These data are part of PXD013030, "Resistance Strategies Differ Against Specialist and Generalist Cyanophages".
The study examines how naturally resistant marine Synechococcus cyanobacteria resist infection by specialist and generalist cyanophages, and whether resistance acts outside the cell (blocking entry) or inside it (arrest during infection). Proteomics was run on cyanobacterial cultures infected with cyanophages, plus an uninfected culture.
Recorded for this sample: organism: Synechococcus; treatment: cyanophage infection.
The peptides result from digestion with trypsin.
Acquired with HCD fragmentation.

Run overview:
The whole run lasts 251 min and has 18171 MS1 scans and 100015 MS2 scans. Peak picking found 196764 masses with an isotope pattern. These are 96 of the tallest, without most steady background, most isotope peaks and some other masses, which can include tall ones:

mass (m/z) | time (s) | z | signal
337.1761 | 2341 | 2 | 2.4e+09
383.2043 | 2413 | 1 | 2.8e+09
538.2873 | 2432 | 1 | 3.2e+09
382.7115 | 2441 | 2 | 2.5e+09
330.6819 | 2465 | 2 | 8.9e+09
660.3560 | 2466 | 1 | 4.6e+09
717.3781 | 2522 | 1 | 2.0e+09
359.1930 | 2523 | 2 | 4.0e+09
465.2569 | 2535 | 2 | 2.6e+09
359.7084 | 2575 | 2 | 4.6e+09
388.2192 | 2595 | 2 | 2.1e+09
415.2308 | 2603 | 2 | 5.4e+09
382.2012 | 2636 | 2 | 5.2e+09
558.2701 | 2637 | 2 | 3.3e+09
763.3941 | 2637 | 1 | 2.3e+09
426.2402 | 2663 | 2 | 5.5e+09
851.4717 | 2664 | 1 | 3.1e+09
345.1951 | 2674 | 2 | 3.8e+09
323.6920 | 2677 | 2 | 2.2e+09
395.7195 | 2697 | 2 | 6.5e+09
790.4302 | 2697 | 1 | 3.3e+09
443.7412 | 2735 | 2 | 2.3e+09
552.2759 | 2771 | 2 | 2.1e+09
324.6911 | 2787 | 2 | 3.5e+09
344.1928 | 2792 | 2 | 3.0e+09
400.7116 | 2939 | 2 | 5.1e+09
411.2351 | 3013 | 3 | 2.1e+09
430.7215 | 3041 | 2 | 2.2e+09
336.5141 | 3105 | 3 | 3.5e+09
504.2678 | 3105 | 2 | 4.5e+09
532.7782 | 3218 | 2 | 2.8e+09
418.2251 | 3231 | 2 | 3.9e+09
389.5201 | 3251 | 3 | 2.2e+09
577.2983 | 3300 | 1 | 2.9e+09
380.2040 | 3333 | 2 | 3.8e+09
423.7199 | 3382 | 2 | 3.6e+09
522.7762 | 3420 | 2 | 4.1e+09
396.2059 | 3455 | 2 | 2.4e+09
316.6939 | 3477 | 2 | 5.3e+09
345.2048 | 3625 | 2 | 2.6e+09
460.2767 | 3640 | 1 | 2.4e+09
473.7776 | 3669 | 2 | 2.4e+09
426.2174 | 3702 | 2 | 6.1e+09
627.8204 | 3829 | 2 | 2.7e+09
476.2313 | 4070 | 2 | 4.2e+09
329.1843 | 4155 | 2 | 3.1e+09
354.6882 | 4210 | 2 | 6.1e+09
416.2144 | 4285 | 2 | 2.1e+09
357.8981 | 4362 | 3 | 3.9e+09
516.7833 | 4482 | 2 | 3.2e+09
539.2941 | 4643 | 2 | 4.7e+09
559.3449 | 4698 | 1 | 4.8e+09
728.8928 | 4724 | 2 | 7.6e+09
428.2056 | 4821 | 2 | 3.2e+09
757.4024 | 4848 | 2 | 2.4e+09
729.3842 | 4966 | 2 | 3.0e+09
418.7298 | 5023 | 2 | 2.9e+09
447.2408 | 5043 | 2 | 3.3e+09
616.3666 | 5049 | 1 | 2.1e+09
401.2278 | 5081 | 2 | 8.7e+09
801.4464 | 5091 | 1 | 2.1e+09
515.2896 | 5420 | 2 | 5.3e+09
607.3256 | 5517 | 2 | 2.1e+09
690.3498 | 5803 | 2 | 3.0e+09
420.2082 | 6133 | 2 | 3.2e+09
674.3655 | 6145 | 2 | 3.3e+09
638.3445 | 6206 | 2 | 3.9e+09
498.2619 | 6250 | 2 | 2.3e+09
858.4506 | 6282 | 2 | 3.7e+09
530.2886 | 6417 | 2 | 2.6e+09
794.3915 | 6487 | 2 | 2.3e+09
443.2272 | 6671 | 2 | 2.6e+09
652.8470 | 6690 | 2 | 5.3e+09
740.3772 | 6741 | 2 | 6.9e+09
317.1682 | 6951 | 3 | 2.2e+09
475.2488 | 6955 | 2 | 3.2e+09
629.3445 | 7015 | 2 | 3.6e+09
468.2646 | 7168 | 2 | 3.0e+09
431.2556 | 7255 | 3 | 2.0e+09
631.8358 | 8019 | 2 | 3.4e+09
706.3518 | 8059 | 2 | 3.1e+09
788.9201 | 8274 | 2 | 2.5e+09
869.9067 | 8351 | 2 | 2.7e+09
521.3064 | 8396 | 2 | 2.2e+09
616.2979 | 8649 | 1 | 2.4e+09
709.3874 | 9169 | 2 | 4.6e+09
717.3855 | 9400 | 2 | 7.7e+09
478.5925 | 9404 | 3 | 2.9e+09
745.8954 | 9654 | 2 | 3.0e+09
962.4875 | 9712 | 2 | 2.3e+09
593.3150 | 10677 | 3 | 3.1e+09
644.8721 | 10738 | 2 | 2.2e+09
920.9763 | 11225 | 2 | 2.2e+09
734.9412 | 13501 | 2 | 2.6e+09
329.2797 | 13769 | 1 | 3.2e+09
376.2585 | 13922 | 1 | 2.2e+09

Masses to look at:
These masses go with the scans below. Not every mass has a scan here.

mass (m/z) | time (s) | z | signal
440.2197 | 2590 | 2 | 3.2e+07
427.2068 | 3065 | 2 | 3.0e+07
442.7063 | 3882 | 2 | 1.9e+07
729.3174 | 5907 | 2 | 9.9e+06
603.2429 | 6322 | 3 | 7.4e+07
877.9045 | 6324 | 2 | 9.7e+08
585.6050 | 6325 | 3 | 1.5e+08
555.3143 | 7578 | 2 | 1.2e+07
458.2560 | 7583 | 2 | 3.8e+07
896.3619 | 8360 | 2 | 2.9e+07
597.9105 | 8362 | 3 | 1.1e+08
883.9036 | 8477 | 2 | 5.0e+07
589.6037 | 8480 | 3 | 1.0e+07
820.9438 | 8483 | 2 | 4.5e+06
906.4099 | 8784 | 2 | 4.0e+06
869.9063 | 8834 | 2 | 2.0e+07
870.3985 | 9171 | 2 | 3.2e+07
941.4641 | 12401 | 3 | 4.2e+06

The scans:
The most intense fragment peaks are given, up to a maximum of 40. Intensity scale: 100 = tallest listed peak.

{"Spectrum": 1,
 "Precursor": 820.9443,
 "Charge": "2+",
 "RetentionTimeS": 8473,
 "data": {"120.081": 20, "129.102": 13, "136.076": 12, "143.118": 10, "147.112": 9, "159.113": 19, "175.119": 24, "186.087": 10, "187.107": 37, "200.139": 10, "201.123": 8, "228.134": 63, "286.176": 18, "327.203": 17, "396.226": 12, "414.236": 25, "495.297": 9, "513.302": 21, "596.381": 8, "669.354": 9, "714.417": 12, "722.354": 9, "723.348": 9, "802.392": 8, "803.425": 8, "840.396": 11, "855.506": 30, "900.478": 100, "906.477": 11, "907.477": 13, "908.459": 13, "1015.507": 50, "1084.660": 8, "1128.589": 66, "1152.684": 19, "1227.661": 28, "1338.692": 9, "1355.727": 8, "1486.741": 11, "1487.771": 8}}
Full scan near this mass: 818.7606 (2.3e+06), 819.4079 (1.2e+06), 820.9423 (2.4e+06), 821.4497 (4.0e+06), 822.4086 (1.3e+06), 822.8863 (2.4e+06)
Top candidate: SVVQVLDPDQTQALK
Confidence in the match: confident, 99%
Identified fragments:
129.102 y1-H2O
147.112 y1
159.113 a2
187.107 b2
200.139 internal VQ-CO
228.134 internal VQ
286.176 b3
327.203 internal VVQ
396.226 b4-H2O
414.236 b4
495.297 b5-H2O
513.302 b5
669.354 y12-H2O^2
803.425 y7
900.478 y8
1015.507 y9
1128.589 y10
1227.661 y11
1338.692 y12-NH3
1355.727 y12

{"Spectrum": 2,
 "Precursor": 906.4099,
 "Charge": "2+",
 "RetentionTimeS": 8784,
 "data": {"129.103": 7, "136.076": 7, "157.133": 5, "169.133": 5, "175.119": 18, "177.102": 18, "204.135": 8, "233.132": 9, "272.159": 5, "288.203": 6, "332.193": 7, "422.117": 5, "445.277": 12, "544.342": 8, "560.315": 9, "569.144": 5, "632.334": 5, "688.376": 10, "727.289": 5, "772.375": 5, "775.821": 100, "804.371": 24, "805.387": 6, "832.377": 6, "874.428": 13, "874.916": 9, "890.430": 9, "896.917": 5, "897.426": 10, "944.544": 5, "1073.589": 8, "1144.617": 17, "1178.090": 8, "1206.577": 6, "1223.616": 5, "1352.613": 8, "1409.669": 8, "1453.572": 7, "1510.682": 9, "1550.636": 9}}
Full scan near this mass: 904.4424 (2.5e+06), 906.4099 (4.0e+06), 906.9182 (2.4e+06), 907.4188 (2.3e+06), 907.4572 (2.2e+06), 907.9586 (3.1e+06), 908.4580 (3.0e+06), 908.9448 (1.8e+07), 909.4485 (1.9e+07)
Top candidate: (cam)-FPSASDM(ox)ESVQGSIQR
Confidence in the match: possible, 40%
Identified fragments:
175.119 y1
177.102 a1
560.315 y5
688.376 y6
772.375 y15-CH4SO^2
804.371 y15^2
1352.613 y12
1510.682 y14

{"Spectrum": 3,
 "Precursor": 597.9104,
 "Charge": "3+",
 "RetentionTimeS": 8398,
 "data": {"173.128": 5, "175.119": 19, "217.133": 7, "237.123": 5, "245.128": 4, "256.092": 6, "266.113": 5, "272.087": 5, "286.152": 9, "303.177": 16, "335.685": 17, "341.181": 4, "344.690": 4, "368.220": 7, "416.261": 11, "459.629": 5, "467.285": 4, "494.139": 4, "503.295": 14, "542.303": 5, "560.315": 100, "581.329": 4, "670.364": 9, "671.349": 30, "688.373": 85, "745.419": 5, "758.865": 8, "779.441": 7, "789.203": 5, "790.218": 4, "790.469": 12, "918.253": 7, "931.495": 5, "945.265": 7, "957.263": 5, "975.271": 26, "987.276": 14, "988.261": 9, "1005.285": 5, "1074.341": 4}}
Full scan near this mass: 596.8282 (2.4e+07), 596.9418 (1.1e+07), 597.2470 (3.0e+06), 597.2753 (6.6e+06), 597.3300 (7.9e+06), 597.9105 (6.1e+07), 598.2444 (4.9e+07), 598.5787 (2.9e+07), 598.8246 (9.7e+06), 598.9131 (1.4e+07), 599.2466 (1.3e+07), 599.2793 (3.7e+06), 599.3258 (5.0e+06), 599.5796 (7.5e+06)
Top candidate: FPSASDMESVQGSIQR + an iron(III) ion in place of three protons (+52.911 Da) (site open)
Confidence in the match: probable, 90%
Identified fragments:
175.119 y1
217.133 a2
245.128 b2
286.152 y2-NH3
303.177 y2
335.685 y6-H2O^2
344.690 y6^2
416.261 y3
503.295 y4
542.303 y5-H2O
560.315 y5
670.364 y6-H2O
671.349 y6-NH3
688.373 y6
789.203 b7
918.253 b8
987.276 b9-H2O
1005.285 b9

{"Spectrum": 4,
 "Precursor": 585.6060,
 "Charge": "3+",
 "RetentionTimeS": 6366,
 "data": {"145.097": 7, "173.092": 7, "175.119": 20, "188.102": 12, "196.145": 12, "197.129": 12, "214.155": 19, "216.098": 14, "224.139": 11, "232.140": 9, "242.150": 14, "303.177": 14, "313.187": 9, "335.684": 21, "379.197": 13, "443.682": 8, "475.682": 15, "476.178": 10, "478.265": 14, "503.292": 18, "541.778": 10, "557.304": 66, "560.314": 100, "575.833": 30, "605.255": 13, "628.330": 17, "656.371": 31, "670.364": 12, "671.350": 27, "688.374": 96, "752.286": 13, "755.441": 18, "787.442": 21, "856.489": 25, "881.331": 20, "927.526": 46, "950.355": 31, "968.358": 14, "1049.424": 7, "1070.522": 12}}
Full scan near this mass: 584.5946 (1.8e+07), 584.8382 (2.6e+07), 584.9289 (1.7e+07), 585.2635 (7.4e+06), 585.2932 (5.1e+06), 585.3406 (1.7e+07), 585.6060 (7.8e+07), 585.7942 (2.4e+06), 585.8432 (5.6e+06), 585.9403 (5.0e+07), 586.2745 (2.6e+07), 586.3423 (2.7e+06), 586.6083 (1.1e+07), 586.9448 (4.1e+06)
Against scan 3, this peptide measures about 36.91 Da lighter. Recurring here: that scan's y1, y2, y4, y5 and y6. Moved by the same mass: that scan's b7 to 752.286, b8 to 881.331, b9 to 968.358.
Top candidate: FPSASDM(ox)ESVQGSIQR
Confidence in the match: confident, 99%
Identified fragments:
175.119 y1
214.155 internal IQ-CO
242.150 internal IQ
303.177 y2
335.684 y6-H2O^2
503.292 y4
560.314 y5
605.255 b6
670.364 y6-H2O
671.350 y6-NH3
688.374 y6
752.286 b7
787.442 y7
881.331 b8
950.355 b9-H2O
968.358 b9
1049.424 b10-H2O

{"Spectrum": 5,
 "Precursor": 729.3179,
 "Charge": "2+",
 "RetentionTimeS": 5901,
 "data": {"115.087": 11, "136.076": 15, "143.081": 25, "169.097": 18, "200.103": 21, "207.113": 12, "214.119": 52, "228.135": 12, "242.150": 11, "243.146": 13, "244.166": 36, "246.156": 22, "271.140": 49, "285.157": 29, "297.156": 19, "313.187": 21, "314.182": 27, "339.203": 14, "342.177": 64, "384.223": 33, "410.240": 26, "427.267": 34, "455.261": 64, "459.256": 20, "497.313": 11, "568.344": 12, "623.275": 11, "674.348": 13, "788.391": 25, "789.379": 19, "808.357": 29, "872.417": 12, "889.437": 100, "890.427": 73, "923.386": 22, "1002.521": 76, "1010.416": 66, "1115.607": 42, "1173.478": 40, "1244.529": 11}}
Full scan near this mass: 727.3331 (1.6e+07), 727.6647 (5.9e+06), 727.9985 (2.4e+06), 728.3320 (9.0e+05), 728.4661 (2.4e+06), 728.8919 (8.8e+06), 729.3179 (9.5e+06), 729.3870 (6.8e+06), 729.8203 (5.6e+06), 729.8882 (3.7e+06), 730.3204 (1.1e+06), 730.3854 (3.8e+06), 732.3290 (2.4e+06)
Top candidate: GGVAYSDGQFDDAR
Confidence in the match: confident, 99%
Identified fragments:
136.076 immonium Y
214.119 b3
228.135 internal GVA
246.156 y2
285.157 b4
623.275 y5
808.357 y7
923.386 y8
1010.416 y9
1173.478 y10
1244.529 y11
Further peaks fit a co-eluting peptide: AAAGALITNTNSQPK (2+), giving b2 143.081, y2 244.166, b4 271.140, b5 342.177, b6 455.261, y4 459.256, b7 568.344, y6 674.348, y7 788.391, y8 889.437, y9 1002.521, y10 1115.607

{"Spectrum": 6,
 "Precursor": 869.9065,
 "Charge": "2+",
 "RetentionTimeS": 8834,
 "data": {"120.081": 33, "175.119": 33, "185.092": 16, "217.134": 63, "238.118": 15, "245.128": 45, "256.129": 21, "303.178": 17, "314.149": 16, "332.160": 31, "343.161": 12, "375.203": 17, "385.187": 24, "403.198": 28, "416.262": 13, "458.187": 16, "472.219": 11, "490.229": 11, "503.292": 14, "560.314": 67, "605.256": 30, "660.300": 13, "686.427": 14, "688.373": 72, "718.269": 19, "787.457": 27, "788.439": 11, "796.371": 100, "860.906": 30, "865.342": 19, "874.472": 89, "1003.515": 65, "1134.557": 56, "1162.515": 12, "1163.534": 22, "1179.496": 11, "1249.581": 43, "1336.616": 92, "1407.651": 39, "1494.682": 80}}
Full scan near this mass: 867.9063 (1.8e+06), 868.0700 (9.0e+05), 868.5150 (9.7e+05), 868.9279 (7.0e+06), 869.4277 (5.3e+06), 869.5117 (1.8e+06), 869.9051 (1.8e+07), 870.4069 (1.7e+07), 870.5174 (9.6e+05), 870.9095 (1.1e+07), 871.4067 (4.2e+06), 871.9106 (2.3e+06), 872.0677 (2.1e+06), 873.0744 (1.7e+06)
Compared with scan 4, this peptide measures about 16.00 Da lighter. Shared peaks include that scan's b6, y1, y2, y4, y5 and y6. Moved by the same mass: that scan's b8 to 865.342.
Top candidate: FPSASDMESVQGSIQR
Confidence in the match: confident, 99%
Identified fragments:
120.081 immonium F
175.119 y1
185.092 internal PS
217.134 a2
238.118 internal PSA-H2O
245.128 b2
256.129 internal PSA
303.178 y2
314.149 b3-H2O
332.160 b3
343.161 internal PSAS
375.203 a4
385.187 b4-H2O
403.198 b4
416.262 y3
458.187 internal PSASD
472.219 b5-H2O
490.229 b5
503.292 y4
560.314 y5
605.256 b6
660.300 y12-NH3^2
688.373 y6
796.371 y15^2
860.906 precursor-H2O^2
865.342 b8
874.472 y8
1003.515 y9
1134.557 y10
1179.496 b11
1249.581 y11
1336.616 y12
1407.651 y13
1494.682 y14

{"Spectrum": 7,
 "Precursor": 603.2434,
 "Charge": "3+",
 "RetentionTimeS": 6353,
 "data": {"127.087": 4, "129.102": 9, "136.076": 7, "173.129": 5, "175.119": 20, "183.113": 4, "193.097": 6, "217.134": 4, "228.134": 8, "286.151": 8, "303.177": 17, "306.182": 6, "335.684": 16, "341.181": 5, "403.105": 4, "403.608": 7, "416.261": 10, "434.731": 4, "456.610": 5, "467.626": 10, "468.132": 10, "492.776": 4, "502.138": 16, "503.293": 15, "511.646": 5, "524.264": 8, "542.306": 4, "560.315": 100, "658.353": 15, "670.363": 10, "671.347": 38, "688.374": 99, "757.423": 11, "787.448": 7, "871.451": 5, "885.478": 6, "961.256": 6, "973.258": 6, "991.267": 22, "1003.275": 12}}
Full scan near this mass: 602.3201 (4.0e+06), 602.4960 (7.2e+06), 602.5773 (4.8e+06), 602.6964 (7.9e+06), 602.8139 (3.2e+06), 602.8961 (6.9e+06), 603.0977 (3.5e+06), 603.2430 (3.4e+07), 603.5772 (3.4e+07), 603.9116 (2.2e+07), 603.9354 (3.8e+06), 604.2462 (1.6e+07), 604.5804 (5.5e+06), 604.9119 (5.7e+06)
Top candidate: FPSASDM(ox)ESVQGSIQR and an iron(III) ion in place of three protons (+52.911 Da), position not fixed by the fragments
Confidence in the match: possible, 40%
Identified fragments:
175.119 y1
217.134 a2
228.134 internal VQ
286.151 y2-NH3
303.177 y2
335.684 y6-H2O^2
416.261 y3
503.293 y4
542.306 y5-H2O
560.315 y5
670.363 y6-H2O
671.347 y6-NH3
688.374 y6
787.448 y7
1003.275 b9-H2O

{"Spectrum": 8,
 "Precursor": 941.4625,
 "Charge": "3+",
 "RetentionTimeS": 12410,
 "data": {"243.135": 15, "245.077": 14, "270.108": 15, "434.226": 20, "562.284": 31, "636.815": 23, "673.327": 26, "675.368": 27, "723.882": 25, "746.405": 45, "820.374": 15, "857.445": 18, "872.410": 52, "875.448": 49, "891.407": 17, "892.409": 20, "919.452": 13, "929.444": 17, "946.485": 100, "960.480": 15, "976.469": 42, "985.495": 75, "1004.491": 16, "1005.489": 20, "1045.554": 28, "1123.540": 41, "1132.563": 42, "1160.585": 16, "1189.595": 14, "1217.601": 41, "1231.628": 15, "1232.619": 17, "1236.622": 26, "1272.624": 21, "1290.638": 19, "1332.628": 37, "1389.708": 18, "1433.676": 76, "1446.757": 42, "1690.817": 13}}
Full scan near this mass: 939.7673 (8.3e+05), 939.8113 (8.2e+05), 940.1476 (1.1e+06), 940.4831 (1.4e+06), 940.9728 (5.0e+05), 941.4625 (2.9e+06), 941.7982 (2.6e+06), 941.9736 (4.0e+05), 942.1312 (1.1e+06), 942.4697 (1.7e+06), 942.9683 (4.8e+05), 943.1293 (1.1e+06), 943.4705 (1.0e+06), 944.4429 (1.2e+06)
Top candidate: KQTGEDNVLFGTVTN(deam)GDVAEAIQDATK
Confidence in the match: confident, 99%
Identified fragments:
245.077 internal ED
434.226 y4
562.284 y5
636.815 b12-H2O^2
675.368 y6
746.405 y7
857.445 y8-H2O
872.410 b8
875.448 y8
919.452 y18^2
946.485 y9
985.495 b9
1045.554 y10
1132.563 b10
1160.585 y11
1189.595 b11
1217.601 y12
1272.624 b12-H2O
1290.638 b12
1332.628 y13
1389.708 b13
1433.676 y14
1690.817 y17

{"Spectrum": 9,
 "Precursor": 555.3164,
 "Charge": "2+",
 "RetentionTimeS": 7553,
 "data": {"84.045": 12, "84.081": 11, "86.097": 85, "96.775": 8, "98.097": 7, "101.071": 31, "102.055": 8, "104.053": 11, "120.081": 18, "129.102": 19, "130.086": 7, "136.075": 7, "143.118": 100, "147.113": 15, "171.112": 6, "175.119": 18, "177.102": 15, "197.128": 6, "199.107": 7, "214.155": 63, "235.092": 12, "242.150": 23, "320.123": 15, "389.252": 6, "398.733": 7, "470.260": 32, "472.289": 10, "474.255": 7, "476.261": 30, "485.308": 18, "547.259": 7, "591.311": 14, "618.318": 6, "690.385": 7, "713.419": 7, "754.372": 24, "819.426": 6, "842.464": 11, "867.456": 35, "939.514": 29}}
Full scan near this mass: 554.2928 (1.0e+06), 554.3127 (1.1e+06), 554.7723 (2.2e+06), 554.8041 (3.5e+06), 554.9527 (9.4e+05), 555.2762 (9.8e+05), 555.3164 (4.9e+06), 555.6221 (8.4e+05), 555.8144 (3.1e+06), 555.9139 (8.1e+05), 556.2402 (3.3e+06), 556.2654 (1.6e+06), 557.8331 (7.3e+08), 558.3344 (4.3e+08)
Top candidate: (cam)-LPEDLPQIK
Confidence in the match: probable, 90%
Identified fragments:
84.045 immonium E-H2O
84.081 immonium K-NH3
86.097 immonium L/I
101.071 immonium Q
102.055 immonium E
129.102 y1-H2O
130.086 y1-NH3
143.118 a1
147.113 y1
171.112 b1
214.155 internal QI-CO
242.150 internal QI
470.260 y8^2
485.308 y4
713.419 y6
842.464 y7
939.514 y8

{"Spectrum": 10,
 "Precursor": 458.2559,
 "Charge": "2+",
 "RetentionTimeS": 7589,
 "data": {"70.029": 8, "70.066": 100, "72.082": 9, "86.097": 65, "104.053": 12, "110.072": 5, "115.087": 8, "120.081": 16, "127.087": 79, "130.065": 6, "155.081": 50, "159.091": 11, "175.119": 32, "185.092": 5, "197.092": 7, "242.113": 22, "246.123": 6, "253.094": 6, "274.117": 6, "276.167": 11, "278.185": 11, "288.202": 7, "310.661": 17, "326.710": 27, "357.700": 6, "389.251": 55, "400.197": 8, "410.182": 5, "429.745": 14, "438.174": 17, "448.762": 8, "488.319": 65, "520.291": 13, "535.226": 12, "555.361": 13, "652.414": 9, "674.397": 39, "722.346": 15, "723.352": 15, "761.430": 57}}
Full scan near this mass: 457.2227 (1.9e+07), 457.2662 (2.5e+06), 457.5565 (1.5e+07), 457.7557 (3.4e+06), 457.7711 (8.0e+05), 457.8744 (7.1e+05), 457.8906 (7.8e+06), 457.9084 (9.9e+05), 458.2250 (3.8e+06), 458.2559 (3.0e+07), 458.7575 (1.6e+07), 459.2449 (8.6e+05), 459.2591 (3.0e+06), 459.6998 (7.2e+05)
Top candidate: GPSWVTLR
Confidence in the match: confident, 99%
Identified fragments:
70.066 immonium P
72.082 immonium V
86.097 immonium L/I
127.087 a2
155.081 b2
159.091 immonium W
175.119 y1
185.092 internal PS
242.113 b3
246.123 internal SW-CO
274.117 internal SW
288.202 y2
389.251 y3
410.182 b4-H2O
429.745 y7^2
488.319 y4
674.397 y5
761.430 y6
Further peaks fit a co-eluting peptide: ANHDPISDMLTR (3+), giving y2 276.167, b4 438.174, y4 520.291, b5 535.226, y6 722.346

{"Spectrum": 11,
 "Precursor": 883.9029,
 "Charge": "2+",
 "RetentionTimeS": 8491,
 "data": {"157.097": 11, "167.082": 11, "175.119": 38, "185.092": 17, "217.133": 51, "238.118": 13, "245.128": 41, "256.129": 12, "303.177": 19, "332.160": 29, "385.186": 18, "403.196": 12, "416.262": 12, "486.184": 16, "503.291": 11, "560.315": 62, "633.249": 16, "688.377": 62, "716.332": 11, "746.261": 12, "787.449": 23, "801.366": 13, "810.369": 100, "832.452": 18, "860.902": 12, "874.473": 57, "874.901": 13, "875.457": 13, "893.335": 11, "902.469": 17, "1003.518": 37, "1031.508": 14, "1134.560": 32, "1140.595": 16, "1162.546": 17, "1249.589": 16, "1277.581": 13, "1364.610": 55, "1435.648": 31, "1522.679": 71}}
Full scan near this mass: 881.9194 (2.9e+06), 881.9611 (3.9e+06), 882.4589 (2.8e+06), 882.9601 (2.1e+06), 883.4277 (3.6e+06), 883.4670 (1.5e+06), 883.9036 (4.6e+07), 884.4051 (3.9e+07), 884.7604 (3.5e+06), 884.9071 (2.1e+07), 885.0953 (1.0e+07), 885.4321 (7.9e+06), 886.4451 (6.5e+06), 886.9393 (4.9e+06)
Against scan 6, this peptide measures about 27.99 Da heavier. Recurring here: that scan's y3, y4, y5, y6, y8, y9, y10 and y11. Shifted by that mass: scan 6's b6 to 633.249, b8 to 893.335, y12 to 1364.610, y13 to 1435.648, y14 to 1522.679.
Top candidate: FPSAS(fo)DMESVQGSIQR
Confidence in the match: probable, 85%
Identified fragments:
157.097 internal PS-CO
167.082 internal PS-H2O
175.119 y1
185.092 internal PS
217.133 a2
238.118 internal PSA-H2O
245.128 b2
256.129 internal PSA
303.177 y2
332.160 b3
385.186 b4-H2O
403.196 b4
416.262 y3
486.184 internal PSAS(fo)D
503.291 y4
560.315 y5
633.249 b6
688.377 y6
787.449 y7
801.366 y15-H2O^2
810.369 y15^2
874.473 y8
874.901 precursor-H2O^2
893.335 b8
1003.518 y9
1134.560 y10
1249.589 y11
1364.610 y12
1435.648 y13
1522.679 y14

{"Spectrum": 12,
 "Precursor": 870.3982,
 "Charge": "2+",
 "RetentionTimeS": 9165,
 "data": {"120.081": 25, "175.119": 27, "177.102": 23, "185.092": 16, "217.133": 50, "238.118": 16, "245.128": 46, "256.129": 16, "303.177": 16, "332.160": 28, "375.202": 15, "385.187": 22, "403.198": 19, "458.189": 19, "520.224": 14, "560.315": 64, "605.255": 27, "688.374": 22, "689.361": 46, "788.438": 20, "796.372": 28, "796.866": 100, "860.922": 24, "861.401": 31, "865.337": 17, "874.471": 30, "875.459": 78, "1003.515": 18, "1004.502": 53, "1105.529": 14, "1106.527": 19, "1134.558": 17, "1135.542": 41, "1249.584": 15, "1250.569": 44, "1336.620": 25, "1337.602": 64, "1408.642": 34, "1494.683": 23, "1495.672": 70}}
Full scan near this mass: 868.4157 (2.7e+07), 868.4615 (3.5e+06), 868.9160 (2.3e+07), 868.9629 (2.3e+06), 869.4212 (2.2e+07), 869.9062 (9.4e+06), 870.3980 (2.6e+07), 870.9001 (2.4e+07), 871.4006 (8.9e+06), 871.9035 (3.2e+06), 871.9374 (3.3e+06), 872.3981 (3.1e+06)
Compared with scan 6, this peptide measures about 0.98 Da heavier. Recurring here: scan 6's b2, b3, b4, b6, b8, y1, y2 and y5. Moved by the same mass: scan 6's y6 to 689.361, y8 to 875.459, y9 to 1004.502, y10 to 1135.542, y11 to 1250.569.
Top candidate: FPSASDMESVQ(deam)GSIQR
Confidence in the match: confident, 98%
Identified fragments:
120.081 immonium F
175.119 y1
185.092 internal PS
217.133 a2
238.118 internal PSA-H2O
245.128 b2
256.129 internal PSA
303.177 y2
332.160 b3
375.202 a4
385.187 b4-H2O
403.198 b4
458.189 internal PSASD
560.315 y5
605.255 b6
689.361 y6
796.866 y15^2
861.401 precursor-H2O^2
865.337 b8
875.459 y8
1004.502 y9
1135.542 y10
1250.569 y11
1337.602 y12
1408.642 y13
1495.672 y14

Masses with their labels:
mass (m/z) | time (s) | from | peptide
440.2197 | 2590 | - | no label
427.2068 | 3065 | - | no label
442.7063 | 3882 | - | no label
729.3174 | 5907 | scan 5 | GGVAYSDGQFDDAR
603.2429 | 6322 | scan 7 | FPSASDM(ox)ESVQGSIQR plus an iron(III) ion in place of three protons (+52.911 Da), site not determined (only a guess)
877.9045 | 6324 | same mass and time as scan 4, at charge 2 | FPSASDM(ox)ESVQGSIQR
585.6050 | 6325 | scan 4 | FPSASDM(ox)ESVQGSIQR
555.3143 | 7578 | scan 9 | (cam)-LPEDLPQIK
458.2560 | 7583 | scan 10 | GPSWVTLR
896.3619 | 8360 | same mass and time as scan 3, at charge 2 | FPSASDMESVQGSIQR with an iron(III) ion in place of three protons (+52.911 Da) (unlocalised)
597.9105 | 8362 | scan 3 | FPSASDMESVQGSIQR and an iron(III) ion in place of three protons (+52.911 Da), position not fixed by the fragments
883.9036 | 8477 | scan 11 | FPSAS(fo)DMESVQGSIQR
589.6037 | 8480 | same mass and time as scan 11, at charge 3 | FPSAS(fo)DMESVQGSIQR
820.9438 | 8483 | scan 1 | SVVQVLDPDQTQALK
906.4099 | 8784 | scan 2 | (cam)-FPSASDM(ox)ESVQGSIQR (only a guess)
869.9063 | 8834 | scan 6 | FPSASDMESVQGSIQR
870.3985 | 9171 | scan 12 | FPSASDMESVQ(deam)GSIQR
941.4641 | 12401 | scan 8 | KQTGEDNVLFGTVTN(deam)GDVAEAIQDATK